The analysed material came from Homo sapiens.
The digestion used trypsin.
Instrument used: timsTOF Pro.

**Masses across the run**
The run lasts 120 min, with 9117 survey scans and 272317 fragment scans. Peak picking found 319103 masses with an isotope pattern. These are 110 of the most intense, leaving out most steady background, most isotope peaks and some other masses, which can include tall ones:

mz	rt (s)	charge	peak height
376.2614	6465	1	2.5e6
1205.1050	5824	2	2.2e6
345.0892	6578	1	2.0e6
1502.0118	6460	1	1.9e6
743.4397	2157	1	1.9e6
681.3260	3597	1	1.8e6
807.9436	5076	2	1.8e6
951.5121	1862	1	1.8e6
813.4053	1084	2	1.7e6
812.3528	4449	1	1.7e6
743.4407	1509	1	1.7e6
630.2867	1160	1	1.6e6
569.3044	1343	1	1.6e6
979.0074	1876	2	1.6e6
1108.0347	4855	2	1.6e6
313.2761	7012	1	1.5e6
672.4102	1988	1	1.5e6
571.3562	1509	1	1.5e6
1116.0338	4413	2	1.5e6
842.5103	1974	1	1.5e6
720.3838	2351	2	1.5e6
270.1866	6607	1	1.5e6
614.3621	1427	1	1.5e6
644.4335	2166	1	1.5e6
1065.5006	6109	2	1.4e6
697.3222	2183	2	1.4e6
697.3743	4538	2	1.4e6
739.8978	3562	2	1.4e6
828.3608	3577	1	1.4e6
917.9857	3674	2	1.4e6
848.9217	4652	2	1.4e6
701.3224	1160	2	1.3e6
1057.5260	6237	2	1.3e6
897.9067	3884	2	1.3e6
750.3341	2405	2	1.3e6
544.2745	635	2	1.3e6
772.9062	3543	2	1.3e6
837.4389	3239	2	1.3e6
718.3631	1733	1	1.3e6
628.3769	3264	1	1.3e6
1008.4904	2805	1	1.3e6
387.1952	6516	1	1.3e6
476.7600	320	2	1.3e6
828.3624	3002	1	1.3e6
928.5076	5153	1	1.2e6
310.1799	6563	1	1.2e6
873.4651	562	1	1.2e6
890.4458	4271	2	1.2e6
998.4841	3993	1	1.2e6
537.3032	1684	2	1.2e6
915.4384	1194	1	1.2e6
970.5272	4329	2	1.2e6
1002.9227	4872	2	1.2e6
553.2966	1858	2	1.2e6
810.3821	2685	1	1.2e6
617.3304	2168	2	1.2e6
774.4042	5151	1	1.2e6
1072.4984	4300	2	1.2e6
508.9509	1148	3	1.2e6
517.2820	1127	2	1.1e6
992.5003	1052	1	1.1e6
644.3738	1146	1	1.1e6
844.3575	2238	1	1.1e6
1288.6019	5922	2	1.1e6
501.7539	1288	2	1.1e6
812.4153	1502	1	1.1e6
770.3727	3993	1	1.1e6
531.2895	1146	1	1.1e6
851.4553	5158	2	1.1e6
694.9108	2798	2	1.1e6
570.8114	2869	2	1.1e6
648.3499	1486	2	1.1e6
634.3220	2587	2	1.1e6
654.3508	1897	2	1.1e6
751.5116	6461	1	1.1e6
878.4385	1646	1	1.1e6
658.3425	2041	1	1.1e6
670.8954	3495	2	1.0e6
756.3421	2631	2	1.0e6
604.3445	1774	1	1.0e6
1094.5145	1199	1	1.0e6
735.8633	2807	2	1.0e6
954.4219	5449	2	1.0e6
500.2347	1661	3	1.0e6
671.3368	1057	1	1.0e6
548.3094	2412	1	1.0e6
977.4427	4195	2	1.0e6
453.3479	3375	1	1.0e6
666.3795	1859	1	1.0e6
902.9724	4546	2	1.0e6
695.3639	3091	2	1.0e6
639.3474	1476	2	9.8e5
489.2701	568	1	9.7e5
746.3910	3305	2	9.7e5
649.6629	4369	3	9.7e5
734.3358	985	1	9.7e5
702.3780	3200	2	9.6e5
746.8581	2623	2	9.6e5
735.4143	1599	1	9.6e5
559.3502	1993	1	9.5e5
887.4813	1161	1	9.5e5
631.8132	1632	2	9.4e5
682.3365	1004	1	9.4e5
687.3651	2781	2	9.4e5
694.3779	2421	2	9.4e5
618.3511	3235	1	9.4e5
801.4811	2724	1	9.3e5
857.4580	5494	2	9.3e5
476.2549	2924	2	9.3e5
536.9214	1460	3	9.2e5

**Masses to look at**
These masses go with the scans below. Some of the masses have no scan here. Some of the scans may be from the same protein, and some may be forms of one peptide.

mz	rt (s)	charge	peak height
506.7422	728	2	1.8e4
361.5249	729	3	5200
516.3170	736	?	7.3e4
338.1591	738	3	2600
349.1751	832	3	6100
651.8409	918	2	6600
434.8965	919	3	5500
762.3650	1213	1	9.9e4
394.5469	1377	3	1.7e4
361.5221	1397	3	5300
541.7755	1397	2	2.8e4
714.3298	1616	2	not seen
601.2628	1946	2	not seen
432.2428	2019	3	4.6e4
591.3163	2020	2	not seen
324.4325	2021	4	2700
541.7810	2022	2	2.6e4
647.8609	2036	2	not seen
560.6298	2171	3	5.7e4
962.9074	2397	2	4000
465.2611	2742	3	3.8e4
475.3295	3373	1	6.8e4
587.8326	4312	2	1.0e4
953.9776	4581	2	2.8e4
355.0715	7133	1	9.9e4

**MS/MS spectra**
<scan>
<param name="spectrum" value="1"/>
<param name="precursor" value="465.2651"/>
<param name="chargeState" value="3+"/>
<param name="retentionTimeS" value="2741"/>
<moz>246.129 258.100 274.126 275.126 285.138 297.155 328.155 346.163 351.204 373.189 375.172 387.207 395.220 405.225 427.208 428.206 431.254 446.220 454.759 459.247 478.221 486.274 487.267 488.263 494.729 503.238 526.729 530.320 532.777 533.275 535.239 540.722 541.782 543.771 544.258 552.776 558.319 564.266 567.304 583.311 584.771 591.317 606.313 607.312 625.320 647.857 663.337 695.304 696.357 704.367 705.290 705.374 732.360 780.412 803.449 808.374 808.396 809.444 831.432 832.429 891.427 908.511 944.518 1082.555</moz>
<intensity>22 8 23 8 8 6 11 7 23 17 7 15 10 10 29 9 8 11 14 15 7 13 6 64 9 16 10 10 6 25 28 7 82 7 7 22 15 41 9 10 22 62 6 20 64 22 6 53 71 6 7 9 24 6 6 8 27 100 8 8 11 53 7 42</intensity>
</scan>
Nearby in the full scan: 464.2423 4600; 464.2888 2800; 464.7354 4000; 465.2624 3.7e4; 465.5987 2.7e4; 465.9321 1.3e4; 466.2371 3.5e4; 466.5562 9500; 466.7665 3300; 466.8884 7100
Suggested sequence: VLVC[Propionamide]VLAHHFGK (99%)
Protein: Hemoglobin subunit beta (HBB, P68871) (or a close relative)
Fragment ions:
  275.126 int HH
  285.138 int HF
  346.163 int AHH
  351.204 y3
  373.189 int VC[Propionamide]V
  387.207 int LVC[Propionamide]
  405.225 y7^2+
  454.759 y8^2+
  459.247 int LAHH
  486.274 b4
  488.263 y4
  533.275 y9-17^2+
  541.782 y9^2+
  591.317 y10^2+
  625.320 y5
  647.857 y11^2+
  696.357 y6
  809.444 y7
  908.511 y8
  1082.555 y9

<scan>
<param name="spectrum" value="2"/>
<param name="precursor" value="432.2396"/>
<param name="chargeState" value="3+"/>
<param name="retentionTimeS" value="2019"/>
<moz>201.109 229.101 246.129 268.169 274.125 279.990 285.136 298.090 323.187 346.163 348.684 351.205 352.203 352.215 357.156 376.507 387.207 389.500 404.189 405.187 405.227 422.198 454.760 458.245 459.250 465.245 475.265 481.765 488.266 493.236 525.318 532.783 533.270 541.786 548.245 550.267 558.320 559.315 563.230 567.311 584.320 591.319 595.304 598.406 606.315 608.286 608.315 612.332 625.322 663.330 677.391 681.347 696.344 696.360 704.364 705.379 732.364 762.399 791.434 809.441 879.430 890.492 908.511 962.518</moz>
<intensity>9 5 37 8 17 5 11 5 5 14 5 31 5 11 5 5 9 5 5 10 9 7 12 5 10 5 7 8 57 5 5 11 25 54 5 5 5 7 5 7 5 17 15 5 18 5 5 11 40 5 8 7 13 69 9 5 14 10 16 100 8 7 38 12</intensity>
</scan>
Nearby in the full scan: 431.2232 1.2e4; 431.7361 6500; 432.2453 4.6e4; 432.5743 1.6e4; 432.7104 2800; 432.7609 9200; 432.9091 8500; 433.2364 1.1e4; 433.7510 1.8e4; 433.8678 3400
Against scan 1, this peptide measures about 99.08 Da lighter. Recurring here: scan 1's y5, y6, y7, y7^2+, y8, y8^2+, y9^2+ and y10^2+. Moved by the same mass: that scan's b4 to 387.207 (b3 here).
Suggested sequence: LVC[Propionamide]VLAHHFGK (99%)
Protein: Hemoglobin subunit beta (HBB, P68871) (or a close relative)
Fragment ions:
  246.129 int VC[Propionamide]-28
  274.125 int VC[Propionamide]
  285.136 int HF
  346.163 int AHH
  348.684 y6^2+
  351.205 y3
  387.207 b3
  405.227 y7^2+
  422.198 int HHF
  454.760 y8^2+
  458.245 int C[Propionamide]VLA
  459.250 int LAHH
  488.266 y4
  493.236 int AHHF
  533.270 y9-17^2+
  541.786 y9^2+
  591.319 y10^2+
  625.322 y5
  696.360 y6
  809.441 y7
  908.511 y8

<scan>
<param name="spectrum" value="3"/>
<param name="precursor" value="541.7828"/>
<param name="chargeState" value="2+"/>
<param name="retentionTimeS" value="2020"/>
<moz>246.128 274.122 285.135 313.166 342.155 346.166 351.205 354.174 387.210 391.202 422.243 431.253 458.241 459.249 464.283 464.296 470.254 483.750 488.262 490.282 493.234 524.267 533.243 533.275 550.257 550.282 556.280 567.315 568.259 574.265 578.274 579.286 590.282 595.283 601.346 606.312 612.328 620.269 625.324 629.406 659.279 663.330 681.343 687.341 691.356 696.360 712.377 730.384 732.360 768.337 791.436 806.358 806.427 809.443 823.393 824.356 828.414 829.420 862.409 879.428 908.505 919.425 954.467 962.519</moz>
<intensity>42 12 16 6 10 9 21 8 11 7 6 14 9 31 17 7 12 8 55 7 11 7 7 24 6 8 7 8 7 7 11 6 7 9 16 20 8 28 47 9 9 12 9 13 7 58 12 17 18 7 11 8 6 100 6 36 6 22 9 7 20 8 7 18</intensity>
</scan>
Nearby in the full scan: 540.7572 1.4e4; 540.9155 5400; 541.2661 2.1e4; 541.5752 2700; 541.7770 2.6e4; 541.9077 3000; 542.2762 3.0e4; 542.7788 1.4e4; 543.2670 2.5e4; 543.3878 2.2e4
Compared with scan 2, this peptide measures about 212.15 Da lighter. Recurring here: that scan's y3, y4, y5, y6, y7 and y8.
Suggested sequence: C[Propionamide]VLAHHFGK (99%)
Protein: Hemoglobin subunit beta (HBB, P68871) (or a close relative)
Fragment ions:
  246.128 a2
  274.122 b2
  285.135 int HF
  313.166 y5^2+
  342.155 int HFG
  346.166 int AHH
  351.205 y3
  387.210 b3
  458.241 b4
  459.249 int LAHH
  470.254 y4-18
  488.262 y4
  493.234 int AHHF
  533.275 precursor-17^2+
  625.324 y5
  696.360 y6
  732.360 b6
  809.443 y7
  879.428 b7
  908.505 y8

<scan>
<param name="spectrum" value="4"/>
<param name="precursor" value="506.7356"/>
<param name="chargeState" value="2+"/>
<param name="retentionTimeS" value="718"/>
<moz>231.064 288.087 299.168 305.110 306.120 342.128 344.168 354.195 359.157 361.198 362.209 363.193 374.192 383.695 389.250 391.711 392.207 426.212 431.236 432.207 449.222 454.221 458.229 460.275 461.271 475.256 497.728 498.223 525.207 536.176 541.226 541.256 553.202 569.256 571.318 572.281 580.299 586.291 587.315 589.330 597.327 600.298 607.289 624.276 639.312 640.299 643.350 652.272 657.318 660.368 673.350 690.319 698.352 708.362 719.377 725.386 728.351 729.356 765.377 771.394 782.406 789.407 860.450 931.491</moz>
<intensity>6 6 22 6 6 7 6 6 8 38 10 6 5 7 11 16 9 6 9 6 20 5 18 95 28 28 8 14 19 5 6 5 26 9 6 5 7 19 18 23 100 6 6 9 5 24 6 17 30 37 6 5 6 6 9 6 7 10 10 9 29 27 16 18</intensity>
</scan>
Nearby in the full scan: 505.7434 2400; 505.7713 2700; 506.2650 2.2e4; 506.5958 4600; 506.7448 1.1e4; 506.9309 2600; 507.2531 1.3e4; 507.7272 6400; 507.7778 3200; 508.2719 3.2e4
Suggested sequence: DDGQHVWR (99%)
Protein: Diacylglycerol kinase beta (DGKB, Q9Y6T7)
Fragment ions:
  231.064 b2
  288.087 b3
  299.168 y4^2+
  344.168 y2-17
  361.198 y2
  363.193 y5^2+
  391.711 y6^2+
  449.222 y7^2+
  460.275 y3
  497.728 precursor-18^2+
  498.223 precursor-17^2+
  525.207 a5
  536.176 b5-17
  553.202 b5
  580.299 y4-17
  597.327 y4
  624.276 a6
  652.272 b6
  708.362 y5-17
  725.386 y5
  765.377 y6-17
  782.406 y6
Apparently also in the isolation window: KDDVQAAEAEANKK, charge 3, m/z 506.26; its peaks: b3 359.157, y3 389.250, b4 458.229, y5 589.330, y6 660.368, y7 789.407, y8 860.450, y9 931.491

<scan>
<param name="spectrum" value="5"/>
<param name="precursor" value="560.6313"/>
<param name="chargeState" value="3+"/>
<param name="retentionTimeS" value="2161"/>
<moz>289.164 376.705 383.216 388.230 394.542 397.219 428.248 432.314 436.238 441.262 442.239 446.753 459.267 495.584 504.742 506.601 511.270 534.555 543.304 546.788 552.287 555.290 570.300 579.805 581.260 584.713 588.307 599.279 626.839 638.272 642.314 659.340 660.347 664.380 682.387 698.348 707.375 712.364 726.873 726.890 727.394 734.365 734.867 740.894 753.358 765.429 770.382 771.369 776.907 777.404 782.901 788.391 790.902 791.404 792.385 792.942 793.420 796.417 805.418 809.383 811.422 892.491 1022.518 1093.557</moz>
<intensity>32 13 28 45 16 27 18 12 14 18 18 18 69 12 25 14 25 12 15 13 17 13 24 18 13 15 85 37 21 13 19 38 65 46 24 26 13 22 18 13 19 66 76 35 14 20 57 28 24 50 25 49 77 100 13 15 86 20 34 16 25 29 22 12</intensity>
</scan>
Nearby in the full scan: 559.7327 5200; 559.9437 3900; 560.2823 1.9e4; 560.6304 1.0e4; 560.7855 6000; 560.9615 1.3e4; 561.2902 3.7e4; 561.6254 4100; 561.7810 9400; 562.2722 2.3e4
Suggested sequence: SNTTALAEFGKYIHK (30%); else VLDNLAKSASEEYLK (10%)
Protein: N-fatty-acyl-amino acid synthase/hydrolase PM20D1 (PM20D1, Q6GTS8), if the peptide is right
Fragment ions (best match):
  446.753 y7^2+
  511.270 y8^2+
  546.788 y9^2+
  588.307 b6
  642.314 b12^2+
  659.340 b7
  770.382 b8-18
  788.391 b8
  892.491 y7

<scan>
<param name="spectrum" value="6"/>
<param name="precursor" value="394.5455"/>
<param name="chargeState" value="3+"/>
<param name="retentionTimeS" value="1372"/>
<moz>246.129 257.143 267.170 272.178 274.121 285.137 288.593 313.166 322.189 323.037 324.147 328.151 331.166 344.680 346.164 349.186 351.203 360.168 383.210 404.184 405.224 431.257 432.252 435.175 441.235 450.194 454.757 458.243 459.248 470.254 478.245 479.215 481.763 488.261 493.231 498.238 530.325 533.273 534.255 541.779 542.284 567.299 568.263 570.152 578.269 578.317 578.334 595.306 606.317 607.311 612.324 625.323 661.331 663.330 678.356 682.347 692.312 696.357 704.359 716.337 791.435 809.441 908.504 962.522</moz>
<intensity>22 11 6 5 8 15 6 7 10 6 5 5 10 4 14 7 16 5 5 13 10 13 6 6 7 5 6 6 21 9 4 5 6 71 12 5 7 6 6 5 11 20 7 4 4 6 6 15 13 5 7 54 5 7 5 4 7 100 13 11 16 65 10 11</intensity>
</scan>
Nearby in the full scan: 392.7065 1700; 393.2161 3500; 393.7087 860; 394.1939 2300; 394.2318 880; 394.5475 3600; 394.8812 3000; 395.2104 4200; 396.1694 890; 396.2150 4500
Compared with scan 3, the neutral mass is about 99.06 Da heavier. The peaks in common include scan 3's y3, y4, y5, y5^2+, y6, y7 and y8.
Suggested sequence: VC[Propionamide]VLAHHFGK (99%)
Protein: Hemoglobin subunit beta (HBB, P68871) (or a close relative)
Fragment ions:
  246.129 a2
  274.121 b2
  285.137 int HF
  313.166 y5^2+
  322.189 int LAH
  346.164 int AHH
  351.203 y3
  405.224 y7^2+
  454.757 y8^2+
  458.243 int C[Propionamide]VLA
  459.248 int LAHH
  470.254 y4-18
  479.215 int HHFG
  488.261 y4
  493.231 int AHHF
  533.273 y9-17^2+
  541.779 y9^2+
  625.323 y5
  696.357 y6
  809.441 y7
  908.504 y8

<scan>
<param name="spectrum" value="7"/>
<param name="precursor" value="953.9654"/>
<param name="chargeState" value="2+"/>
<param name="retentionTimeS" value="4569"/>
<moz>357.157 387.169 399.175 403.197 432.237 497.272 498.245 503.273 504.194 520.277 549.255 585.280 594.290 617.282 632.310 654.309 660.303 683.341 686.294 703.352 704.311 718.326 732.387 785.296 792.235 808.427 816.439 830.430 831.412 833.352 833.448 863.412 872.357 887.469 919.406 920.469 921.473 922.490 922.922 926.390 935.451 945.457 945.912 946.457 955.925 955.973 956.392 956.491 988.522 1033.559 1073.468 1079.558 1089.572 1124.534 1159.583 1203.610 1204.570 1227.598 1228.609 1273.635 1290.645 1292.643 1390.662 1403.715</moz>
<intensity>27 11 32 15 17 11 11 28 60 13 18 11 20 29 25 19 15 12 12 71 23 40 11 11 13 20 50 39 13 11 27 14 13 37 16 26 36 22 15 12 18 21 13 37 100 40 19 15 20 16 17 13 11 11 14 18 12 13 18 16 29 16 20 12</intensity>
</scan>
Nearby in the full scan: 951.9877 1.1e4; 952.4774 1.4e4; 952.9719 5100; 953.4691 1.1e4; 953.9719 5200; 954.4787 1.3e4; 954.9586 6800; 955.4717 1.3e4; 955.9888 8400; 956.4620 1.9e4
Suggested sequence: no reliable match

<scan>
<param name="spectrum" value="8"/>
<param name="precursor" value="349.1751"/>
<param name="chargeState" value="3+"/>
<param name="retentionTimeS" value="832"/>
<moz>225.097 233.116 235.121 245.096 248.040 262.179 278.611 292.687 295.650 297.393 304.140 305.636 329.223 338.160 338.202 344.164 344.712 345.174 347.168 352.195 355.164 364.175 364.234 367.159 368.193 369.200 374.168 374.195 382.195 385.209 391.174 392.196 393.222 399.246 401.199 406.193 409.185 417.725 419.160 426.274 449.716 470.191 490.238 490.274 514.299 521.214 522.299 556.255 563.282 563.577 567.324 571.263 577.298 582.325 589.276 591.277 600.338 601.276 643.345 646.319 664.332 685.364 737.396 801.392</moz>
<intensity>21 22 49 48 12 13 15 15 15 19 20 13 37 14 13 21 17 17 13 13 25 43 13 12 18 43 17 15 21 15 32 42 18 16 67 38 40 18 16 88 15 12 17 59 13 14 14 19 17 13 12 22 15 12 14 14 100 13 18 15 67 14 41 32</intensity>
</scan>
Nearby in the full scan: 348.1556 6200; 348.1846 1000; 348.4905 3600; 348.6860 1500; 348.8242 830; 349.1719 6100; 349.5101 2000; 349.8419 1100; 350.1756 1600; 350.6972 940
Suggested sequence: FPHSSPM[Oxidation]VK (95%)
Protein: Diacylglycerol kinase beta (DGKB, Q9Y6T7)
Fragment ions:
  344.164 int PM[Oxidation]V
  364.175 b3-18
  369.200 y7-64^2+
  392.196 y7-18^2+
  393.222 y3
  401.199 y7^2+
  409.185 int PHSS
  419.160 int SSPM[Oxidation]
  426.274 y4-64
  490.274 y4
  556.255 b5
  577.298 y5
  600.338 y6-64
  646.319 y6-18
  664.332 y6
  737.396 y7-64
  801.392 y7

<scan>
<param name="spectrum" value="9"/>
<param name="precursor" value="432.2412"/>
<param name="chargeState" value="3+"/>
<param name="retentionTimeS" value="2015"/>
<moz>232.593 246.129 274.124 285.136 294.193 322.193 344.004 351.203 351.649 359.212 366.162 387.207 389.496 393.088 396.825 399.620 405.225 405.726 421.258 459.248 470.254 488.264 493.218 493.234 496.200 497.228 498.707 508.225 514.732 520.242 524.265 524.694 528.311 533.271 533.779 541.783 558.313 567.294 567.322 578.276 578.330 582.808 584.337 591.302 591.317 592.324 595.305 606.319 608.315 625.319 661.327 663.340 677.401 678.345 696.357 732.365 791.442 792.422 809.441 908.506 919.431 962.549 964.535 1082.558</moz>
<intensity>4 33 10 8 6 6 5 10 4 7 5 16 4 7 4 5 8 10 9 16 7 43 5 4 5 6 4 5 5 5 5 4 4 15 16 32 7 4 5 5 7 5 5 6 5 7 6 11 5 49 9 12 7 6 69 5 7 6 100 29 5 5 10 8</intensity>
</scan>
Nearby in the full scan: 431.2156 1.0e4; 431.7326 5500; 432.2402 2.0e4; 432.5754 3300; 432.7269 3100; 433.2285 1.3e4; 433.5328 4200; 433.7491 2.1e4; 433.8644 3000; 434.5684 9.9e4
The same precursor as scan 2 and at about the same time. Recurring here: that scan's y4, y5, y6, y7, y7^2+, y8, y9^2+ and y10^2+.
Suggested sequence: LVC[Propionamide]VLAHHFGK (99%)
Protein: Hemoglobin subunit beta (HBB, P68871) (or a close relative)
Fragment ions:
  246.129 int VC[Propionamide]-28
  274.124 int VC[Propionamide]
  285.136 int HF
  351.203 y3
  359.212 a3
  387.207 b3
  405.225 y7^2+
  421.258 int VLAH
  459.248 int LAHH
  470.254 y4-18
  488.264 y4
  493.234 int AHHF
  533.271 y9-17^2+
  541.783 y9^2+
  582.808 y10-17^2+
  591.317 y10^2+
  625.319 y5
  696.357 y6
  792.422 y7-17
  809.441 y7
  908.506 y8
  1082.558 y9

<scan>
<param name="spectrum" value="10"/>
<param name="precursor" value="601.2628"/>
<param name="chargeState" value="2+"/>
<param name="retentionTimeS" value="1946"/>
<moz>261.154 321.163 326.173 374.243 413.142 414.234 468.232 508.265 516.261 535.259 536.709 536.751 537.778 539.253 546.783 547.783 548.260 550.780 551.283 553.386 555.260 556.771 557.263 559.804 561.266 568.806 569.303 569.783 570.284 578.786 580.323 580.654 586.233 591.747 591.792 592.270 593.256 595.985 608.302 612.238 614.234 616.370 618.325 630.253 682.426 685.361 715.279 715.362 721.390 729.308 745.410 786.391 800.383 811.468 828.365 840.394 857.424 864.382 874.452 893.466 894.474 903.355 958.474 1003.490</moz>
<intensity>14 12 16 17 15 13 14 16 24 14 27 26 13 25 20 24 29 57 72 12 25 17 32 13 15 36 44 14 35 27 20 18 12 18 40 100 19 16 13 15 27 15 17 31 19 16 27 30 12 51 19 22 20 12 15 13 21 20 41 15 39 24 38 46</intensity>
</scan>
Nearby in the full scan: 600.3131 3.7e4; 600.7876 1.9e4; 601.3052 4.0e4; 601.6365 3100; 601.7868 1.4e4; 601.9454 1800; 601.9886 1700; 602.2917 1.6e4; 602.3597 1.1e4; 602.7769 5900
Suggested sequence: QGLC[Propionamide]C[Propionamide]SFC[Propionamide]K (90%)
Protein: Diacylglycerol kinase beta (DGKB, Q9Y6T7)
Fragment ions:
  321.163 y2
  468.232 y3
  555.260 y4
  729.308 y5
  903.355 y6

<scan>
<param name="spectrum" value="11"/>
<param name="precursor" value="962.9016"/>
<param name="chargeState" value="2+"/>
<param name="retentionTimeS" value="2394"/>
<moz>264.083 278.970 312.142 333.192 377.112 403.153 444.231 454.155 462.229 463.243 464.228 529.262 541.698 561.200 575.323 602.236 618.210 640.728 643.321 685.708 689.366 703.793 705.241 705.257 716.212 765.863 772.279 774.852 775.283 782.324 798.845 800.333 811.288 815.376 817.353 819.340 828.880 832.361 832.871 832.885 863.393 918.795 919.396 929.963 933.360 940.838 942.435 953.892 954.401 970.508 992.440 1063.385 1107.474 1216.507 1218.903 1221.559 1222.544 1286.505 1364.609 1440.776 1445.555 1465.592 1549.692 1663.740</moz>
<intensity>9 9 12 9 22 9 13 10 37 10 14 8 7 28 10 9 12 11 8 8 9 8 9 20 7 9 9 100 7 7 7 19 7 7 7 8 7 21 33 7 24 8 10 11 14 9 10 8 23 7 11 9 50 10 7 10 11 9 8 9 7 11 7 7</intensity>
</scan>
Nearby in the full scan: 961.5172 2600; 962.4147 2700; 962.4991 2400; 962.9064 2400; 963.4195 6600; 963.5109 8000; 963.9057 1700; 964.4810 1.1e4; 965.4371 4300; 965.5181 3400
Suggested sequence: SC[Propionamide]DPSGSIDEC[Propionamide]NIETGR (99%)
Protein: Laminin subunit gamma-1 (LAMC1, P11047)
Fragment ions:
  333.192 y3
  377.112 b3
  462.229 y4
  561.200 b5
  575.323 y5
  618.210 b6
  689.366 y6
  705.257 b7
  774.852 y14^2+
  800.333 b8-18
  832.361 y15^2+
  863.393 y7
  919.396 y16^2+
  933.360 b9
  953.892 precursor-18^2+
  954.401 precursor-17^2+
  992.440 y8
  1107.474 y9
  1364.609 y12
  1445.555 b13-18
  1663.740 y15

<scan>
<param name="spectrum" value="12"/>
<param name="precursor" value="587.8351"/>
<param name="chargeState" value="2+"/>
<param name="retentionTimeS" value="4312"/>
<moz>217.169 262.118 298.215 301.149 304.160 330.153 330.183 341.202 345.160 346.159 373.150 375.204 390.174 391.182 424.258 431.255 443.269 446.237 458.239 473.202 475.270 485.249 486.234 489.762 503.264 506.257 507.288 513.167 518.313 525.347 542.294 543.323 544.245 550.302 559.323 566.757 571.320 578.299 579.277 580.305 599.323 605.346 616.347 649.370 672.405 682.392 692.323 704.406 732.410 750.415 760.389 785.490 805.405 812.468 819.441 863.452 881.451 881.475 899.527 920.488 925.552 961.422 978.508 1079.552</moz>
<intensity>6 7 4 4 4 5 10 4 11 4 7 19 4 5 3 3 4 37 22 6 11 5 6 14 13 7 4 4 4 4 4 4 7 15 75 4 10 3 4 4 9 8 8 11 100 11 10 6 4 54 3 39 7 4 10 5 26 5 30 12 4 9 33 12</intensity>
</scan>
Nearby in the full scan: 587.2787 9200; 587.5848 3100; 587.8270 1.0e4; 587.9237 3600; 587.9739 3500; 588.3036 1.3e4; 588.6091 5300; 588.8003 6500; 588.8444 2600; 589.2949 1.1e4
Suggested sequence: AGFNLLLAAER (99%)
Protein: E3 ubiquitin-protein ligase TRIM36 (TRIM36, Q9NQ86)
Fragment ions:
  262.118 int FN
  298.215 int LLA
  304.160 y2
  373.150 b4-17
  375.204 y3
  390.174 b4
  446.237 y4
  475.270 a5
  485.249 b5-18
  486.234 b5-17
  503.264 b5
  542.294 y5-17
  559.323 y5
  599.323 b6-17
  616.347 b6
  672.405 y6
  785.490 y7
  899.527 y8

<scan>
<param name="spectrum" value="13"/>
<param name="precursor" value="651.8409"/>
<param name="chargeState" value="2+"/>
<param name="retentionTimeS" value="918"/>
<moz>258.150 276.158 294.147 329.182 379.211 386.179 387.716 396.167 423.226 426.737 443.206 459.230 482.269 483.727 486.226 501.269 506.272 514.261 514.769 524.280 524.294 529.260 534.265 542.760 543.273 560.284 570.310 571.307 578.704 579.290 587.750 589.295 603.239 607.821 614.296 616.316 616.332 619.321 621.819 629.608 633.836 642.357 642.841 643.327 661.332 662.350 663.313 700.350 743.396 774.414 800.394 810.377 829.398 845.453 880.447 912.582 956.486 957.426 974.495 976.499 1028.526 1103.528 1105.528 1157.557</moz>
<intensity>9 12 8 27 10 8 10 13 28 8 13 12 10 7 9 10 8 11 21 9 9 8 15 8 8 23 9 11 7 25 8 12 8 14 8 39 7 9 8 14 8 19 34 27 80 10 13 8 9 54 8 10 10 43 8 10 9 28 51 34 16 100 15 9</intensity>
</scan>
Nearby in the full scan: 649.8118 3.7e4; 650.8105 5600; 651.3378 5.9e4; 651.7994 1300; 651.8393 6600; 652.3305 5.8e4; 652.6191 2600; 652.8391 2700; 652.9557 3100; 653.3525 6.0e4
Suggested sequence: AKEEAITHFEK (99%)
Protein: E3 ubiquitin-protein ligase TRIM36 (TRIM36, Q9NQ86)
Fragment ions:
  258.150 y2-18
  276.158 y2
  329.182 b3
  387.716 y6^2+
  423.226 y3
  501.269 a5
  514.261 b9^2+
  529.260 b5
  543.273 y9-18^2+
  560.284 y4
  616.316 y10^2+
  642.357 b6
  642.841 precursor-18^2+
  643.327 precursor-17^2+
  661.332 y5
  743.396 b7
  774.414 y6
  845.453 y7
  880.447 b8
  956.486 y8-18
  974.495 y8
  1103.528 y9

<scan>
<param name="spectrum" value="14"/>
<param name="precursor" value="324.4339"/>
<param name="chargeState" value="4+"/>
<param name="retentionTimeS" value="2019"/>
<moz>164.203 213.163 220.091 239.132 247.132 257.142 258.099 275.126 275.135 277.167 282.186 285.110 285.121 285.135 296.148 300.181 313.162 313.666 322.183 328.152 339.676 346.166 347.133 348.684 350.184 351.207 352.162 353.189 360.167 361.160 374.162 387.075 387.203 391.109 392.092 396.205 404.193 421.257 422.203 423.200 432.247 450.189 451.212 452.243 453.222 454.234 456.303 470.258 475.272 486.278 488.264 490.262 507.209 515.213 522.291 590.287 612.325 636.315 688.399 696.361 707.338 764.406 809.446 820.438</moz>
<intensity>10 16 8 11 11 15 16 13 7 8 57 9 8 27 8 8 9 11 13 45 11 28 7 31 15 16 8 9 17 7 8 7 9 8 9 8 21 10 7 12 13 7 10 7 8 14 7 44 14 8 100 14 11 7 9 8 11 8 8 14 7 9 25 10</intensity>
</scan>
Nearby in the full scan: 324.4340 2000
The same neutral mass as scan 9, at another charge and at about the same time. Shared peaks include that scan's b3, y3, y4, y6 and y7.
Suggested sequence: LVC[Propionamide]VLAHHFGK (99%)
Protein: Hemoglobin subunit beta (HBB, P68871) (or a close relative)
Fragment ions:
  213.163 b2
  313.162 y5^2+
  346.166 int AHH
  348.684 y6^2+
  351.207 y3
  387.203 b3
  421.257 int VLAH
  486.278 b4
  488.264 y4
  696.361 y6
  809.446 y7

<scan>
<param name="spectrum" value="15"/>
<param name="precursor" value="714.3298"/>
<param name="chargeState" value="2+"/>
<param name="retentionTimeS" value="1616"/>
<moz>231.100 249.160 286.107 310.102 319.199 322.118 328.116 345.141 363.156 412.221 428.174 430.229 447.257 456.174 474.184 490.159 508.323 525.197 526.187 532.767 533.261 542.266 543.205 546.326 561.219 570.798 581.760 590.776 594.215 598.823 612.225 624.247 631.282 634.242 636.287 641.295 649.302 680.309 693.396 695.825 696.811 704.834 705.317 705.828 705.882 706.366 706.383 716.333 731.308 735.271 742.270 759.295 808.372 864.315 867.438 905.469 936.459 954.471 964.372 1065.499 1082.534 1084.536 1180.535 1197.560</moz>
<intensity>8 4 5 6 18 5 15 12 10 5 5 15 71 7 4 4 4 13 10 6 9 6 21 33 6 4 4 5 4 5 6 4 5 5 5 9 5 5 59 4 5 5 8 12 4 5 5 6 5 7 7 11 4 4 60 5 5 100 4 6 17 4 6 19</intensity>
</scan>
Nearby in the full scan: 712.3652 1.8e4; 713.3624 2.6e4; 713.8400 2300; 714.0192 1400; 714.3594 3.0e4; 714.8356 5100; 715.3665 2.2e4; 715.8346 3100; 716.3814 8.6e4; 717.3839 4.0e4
Suggested sequence: ETDQSC[Propionamide]FVQTAK (99%)
Protein: E3 ubiquitin-protein ligase TRIM36 (TRIM36, Q9NQ86)
Fragment ions:
  231.100 b2
  319.199 y3
  328.116 b3-18
  345.141 int TDQ
  430.229 y4-17
  447.257 y4
  456.174 b4-18
  474.184 b4
  532.767 y9-18^2+
  533.261 y9-17^2+
  543.205 b5-18
  546.326 y5
  561.219 b5
  590.776 y10-17^2+
  641.295 y11-17^2+
  693.396 y6
  705.317 precursor-18^2+
  735.271 b6
  864.315 b7-18
  867.438 y7
  936.459 y8-18
  954.471 y8
  964.372 b8-17
  1065.499 y9-17
  1082.534 y9
  1180.535 y10-17
  1197.560 y10

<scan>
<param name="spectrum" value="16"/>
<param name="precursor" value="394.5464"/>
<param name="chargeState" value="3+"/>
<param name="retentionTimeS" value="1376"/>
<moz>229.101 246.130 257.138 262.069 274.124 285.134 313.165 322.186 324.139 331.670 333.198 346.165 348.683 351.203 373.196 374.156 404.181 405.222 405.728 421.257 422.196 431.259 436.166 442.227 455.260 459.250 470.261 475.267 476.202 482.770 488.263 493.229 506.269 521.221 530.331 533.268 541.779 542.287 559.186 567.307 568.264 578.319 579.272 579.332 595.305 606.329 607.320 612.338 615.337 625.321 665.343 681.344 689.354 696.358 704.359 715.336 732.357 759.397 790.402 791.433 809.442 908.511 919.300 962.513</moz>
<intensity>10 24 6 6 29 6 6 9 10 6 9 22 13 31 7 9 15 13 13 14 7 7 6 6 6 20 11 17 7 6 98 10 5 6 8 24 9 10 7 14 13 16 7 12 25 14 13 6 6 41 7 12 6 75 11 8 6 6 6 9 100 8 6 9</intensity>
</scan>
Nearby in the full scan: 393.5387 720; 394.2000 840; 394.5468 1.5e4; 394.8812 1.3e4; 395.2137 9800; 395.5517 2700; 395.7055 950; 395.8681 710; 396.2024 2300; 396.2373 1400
Same precursor as scan 6 and at about the same time. The peaks in common include that scan's y4, y5, y5^2+, y6, y7, y7^2+, y8 and y9^2+.
Suggested sequence: VC[Propionamide]VLAHHFGK (99%)
Protein: Hemoglobin subunit beta (HBB, P68871) (or a close relative)
Fragment ions:
  246.130 a2
  257.138 int HF-28
  274.124 b2
  285.134 int HF
  313.165 y5^2+
  322.186 int LAH
  346.165 int AHH
  348.683 y6^2+
  351.203 y3
  405.222 y7^2+
  421.257 int VLAH
  422.196 int HHF
  459.250 int LAHH
  488.263 y4
  493.229 int AHHF
  533.268 y9-17^2+
  541.779 y9^2+
  625.321 y5
  696.358 y6
  809.442 y7
  908.511 y8

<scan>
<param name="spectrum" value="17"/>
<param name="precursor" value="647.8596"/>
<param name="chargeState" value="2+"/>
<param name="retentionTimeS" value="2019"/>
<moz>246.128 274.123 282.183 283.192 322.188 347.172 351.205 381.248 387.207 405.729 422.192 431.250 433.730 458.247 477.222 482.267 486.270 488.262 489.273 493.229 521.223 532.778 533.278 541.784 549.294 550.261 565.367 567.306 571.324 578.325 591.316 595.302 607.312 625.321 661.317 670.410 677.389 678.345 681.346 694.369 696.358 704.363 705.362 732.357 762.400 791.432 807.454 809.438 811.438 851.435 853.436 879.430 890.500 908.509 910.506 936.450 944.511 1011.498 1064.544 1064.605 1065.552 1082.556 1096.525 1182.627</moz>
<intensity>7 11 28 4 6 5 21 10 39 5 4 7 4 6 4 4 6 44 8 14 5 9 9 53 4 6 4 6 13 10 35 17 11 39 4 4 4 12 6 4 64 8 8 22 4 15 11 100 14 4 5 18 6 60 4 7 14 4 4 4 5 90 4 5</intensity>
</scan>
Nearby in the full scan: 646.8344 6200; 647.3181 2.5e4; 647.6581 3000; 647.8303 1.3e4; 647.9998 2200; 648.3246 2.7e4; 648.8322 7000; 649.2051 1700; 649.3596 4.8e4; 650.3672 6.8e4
The same neutral mass as scan 14, at another charge and at about the same time. Shared peaks include scan 14's b3, b4, y3, y4, y6 and y7.
Suggested sequence: LVC[Propionamide]VLAHHFGK (99%)
Protein: Hemoglobin subunit beta (HBB, P68871) (or a close relative)
Fragment ions:
  246.128 int VC[Propionamide]-28
  274.123 int VC[Propionamide]
  322.188 int LAH
  351.205 y3
  387.207 b3
  422.192 int HHF
  486.270 b4
  488.262 y4
  493.229 int AHHF
  541.784 y9^2+
  591.316 y10^2+
  625.321 y5
  696.358 y6
  807.454 b7
  809.438 y7
  908.509 y8
  944.511 b8
  1082.556 y9

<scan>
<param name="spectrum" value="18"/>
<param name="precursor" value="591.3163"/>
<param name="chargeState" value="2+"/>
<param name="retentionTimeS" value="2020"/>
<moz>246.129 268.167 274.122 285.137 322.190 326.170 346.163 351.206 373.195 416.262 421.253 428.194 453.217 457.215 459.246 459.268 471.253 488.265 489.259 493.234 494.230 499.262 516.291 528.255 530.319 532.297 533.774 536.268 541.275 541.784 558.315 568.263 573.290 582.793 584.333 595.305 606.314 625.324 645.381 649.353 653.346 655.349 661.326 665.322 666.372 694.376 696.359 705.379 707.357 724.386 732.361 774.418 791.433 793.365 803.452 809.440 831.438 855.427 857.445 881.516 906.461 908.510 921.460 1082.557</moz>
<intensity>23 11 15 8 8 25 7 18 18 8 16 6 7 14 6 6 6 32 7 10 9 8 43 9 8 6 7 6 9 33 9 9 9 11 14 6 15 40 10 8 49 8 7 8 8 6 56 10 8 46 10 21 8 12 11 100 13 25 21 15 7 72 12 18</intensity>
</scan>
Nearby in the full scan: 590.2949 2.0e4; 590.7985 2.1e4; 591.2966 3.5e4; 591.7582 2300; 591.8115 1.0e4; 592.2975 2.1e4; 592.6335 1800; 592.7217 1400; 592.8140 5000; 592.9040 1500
The same neutral mass as scan 16, at another charge, but 11 min later. Recurring here: scan 16's b2, y3, y4, y5, y6, y7, y8 and y9^2+.
Suggested sequence: VC[Propionamide]VLAHHFGK (99%)
Protein: Hemoglobin subunit beta (HBB, P68871) (or a close relative)
Fragment ions:
  246.129 a2
  274.122 b2
  285.137 int HF
  322.190 int LAH
  346.163 int AHH
  351.206 y3
  373.195 b3
  459.246 int LAHH
  488.265 y4
  493.234 int AHHF
  541.784 y9^2+
  582.793 precursor-17^2+
  625.324 y5
  694.376 b6
  696.359 y6
  809.440 y7
  831.438 b7
  908.510 y8
  1082.557 y9

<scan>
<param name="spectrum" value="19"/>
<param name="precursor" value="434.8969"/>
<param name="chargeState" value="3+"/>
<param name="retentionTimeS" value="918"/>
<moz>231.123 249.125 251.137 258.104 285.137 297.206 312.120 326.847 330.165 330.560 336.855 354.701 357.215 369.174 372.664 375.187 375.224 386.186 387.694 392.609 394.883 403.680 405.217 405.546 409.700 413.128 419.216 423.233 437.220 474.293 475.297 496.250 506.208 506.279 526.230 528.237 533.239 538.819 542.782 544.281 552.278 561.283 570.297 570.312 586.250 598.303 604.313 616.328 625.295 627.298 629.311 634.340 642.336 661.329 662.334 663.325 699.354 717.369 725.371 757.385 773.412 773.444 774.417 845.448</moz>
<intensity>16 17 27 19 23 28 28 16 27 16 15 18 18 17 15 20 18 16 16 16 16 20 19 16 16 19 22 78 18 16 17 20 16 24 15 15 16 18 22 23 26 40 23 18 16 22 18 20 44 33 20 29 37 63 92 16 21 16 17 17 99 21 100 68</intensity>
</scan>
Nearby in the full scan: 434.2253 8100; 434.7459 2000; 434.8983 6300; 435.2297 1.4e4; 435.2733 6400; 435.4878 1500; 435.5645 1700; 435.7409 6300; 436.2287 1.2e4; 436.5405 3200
Same neutral mass as scan 13, in a different charge state and at about the same time. Shared peaks include that scan's y5, y6, y7 and y10^2+.
Suggested sequence: AKEEAITHFEK (90%)
Protein: E3 ubiquitin-protein ligase TRIM36 (TRIM36, Q9NQ86)
Fragment ions:
  386.186 int THF
  405.217 y3-18
  423.233 y7^2+
  552.278 y9^2+
  616.328 y10^2+
  642.336 b6
  661.329 y5
  725.371 b7-18
  757.385 y6-17
  774.417 y6
  845.448 y7

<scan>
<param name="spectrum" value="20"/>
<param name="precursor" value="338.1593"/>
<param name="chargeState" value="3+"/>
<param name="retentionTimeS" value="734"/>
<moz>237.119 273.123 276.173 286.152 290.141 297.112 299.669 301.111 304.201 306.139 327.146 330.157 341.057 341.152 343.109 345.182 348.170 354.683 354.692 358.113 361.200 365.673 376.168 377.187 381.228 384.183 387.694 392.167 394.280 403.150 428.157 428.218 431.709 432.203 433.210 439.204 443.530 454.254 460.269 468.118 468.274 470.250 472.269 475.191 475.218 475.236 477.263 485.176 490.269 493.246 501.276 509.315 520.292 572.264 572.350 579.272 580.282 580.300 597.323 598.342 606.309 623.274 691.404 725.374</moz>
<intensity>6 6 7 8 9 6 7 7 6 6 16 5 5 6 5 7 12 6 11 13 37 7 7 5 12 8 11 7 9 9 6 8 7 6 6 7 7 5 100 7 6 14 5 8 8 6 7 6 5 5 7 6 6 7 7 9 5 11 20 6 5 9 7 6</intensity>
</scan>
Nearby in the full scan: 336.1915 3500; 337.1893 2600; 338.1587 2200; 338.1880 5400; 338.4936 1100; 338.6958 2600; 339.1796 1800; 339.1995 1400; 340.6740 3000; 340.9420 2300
The same neutral mass as scan 4, in a different charge state and at about the same time. Shared peaks include scan 4's y2, y3, y4 and y5.
Suggested sequence: DDGQHVWR (90%)
Protein: Diacylglycerol kinase beta (DGKB, Q9Y6T7)
Fragment ions:
  354.683 y5-17^2+
  361.200 y2
  460.269 y3
  580.300 y4-17
  597.323 y4
  725.374 y5

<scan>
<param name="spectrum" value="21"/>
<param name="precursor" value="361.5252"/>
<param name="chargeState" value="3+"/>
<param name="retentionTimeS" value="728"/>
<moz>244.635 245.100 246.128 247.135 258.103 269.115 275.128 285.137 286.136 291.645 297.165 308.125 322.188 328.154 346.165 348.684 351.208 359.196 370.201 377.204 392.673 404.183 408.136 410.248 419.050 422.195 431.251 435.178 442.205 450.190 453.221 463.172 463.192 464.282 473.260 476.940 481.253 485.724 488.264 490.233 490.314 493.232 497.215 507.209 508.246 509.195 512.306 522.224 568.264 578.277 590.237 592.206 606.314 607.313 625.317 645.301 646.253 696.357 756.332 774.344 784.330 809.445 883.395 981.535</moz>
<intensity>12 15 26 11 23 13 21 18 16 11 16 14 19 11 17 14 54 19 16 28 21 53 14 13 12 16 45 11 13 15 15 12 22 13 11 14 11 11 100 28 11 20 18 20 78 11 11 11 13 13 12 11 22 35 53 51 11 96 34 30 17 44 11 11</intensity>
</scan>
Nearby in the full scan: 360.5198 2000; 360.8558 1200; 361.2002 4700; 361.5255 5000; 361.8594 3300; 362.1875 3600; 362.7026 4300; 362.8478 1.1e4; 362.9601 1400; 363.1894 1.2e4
Same neutral mass as scan 3, at another charge, but 22 min earlier. Recurring here: scan 3's y3, y4, y5, y6 and y7.
Suggested sequence: C[Propionamide]VLAHHFGK (99%)
Protein: Hemoglobin subunit beta (HBB, P68871) (or a close relative)
Fragment ions:
  244.635 y4^2+
  246.128 a2
  322.188 int LAH
  346.165 int AHH
  348.684 y6^2+
  351.208 y3
  422.195 int HHF
  488.264 y4
  493.232 int AHHF
  625.317 y5
  696.357 y6
  809.445 y7

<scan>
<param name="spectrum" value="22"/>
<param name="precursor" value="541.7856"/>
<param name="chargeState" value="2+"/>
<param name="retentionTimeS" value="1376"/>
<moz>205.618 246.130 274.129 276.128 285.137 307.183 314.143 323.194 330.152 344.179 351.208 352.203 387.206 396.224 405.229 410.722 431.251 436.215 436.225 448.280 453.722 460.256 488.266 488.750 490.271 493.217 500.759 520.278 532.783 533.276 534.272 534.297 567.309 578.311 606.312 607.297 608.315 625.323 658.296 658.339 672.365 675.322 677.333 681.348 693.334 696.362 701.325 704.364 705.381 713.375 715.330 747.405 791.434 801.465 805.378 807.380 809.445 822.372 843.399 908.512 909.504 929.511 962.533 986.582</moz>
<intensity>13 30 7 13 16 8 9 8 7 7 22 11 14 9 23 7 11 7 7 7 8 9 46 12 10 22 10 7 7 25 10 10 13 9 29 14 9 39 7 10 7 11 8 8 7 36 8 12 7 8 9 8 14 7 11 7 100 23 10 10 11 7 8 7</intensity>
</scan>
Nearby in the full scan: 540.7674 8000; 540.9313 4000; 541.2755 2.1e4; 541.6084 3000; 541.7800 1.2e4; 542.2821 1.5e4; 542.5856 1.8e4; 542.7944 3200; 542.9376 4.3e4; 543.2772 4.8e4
The same neutral mass as scan 21, in a different charge state, but 11 min later. The peaks in common include scan 21's y3, y4, y5, y6 and y7.
Suggested sequence: C[Propionamide]VLAHHFGK (99%)
Protein: Hemoglobin subunit beta (HBB, P68871) (or a close relative)
Fragment ions:
  246.130 a2
  351.208 y3
  387.206 b3
  405.229 y7^2+
  488.266 y4
  532.783 precursor-18^2+
  533.276 precursor-17^2+
  625.323 y5
  696.362 y6
  809.445 y7
  908.512 y8

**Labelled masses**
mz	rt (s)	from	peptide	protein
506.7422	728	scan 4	DDGQHVWR	DGKB
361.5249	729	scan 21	C[Propionamide]VLAHHFGK	HBB (or a close relative)
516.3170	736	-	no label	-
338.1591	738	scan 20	DDGQHVWR	DGKB
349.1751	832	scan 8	FPHSSPM[Oxidation]VK	DGKB
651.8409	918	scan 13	AKEEAITHFEK	TRIM36
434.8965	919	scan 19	AKEEAITHFEK	TRIM36
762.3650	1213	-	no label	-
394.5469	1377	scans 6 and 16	VC[Propionamide]VLAHHFGK	HBB (or a close relative)
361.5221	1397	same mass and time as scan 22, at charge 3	C[Propionamide]VLAHHFGK	HBB (or a close relative)
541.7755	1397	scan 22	C[Propionamide]VLAHHFGK	HBB (or a close relative)
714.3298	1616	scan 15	ETDQSC[Propionamide]FVQTAK	TRIM36
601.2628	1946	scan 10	QGLC[Propionamide]C[Propionamide]SFC[Propionamide]K	DGKB
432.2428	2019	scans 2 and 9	LVC[Propionamide]VLAHHFGK	HBB (or a close relative)
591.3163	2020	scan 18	VC[Propionamide]VLAHHFGK	HBB (or a close relative)
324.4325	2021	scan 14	LVC[Propionamide]VLAHHFGK	HBB (or a close relative)
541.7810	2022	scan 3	C[Propionamide]VLAHHFGK	HBB (or a close relative)
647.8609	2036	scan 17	LVC[Propionamide]VLAHHFGK	HBB (or a close relative)
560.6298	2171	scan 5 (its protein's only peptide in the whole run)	SNTTALAEFGKYIHK (only a guess)	PM20D1, if the peptide is right (rests on one peptide)
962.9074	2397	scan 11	SC[Propionamide]DPSGSIDEC[Propionamide]NIETGR	LAMC1
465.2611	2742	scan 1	VLVC[Propionamide]VLAHHFGK	HBB (or a close relative)
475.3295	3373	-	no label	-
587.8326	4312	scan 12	AGFNLLLAAER	TRIM36
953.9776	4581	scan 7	no label	-
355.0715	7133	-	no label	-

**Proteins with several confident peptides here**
- Scans 1, 2, 3, 6, 9, 14, 16, 17, 18, 21 and 22: 4 peptides of Hemoglobin subunit beta (HBB, P68871). These scans cover residues 110-121 of its 147 residues.
- Scans 4, 8, 10 and 20: 3 peptides of Diacylglycerol kinase beta (DGKB, Q9Y6T7). These scans cover residues 91-99, 241-248 and 271-279 of its 804 residues.
- Scans 12, 13, 15 and 19: 3 peptides of E3 ubiquitin-protein ligase TRIM36 (TRIM36, Q9NQ86). These scans cover residues 295-305, 358-369 and 541-551 of its 728 residues.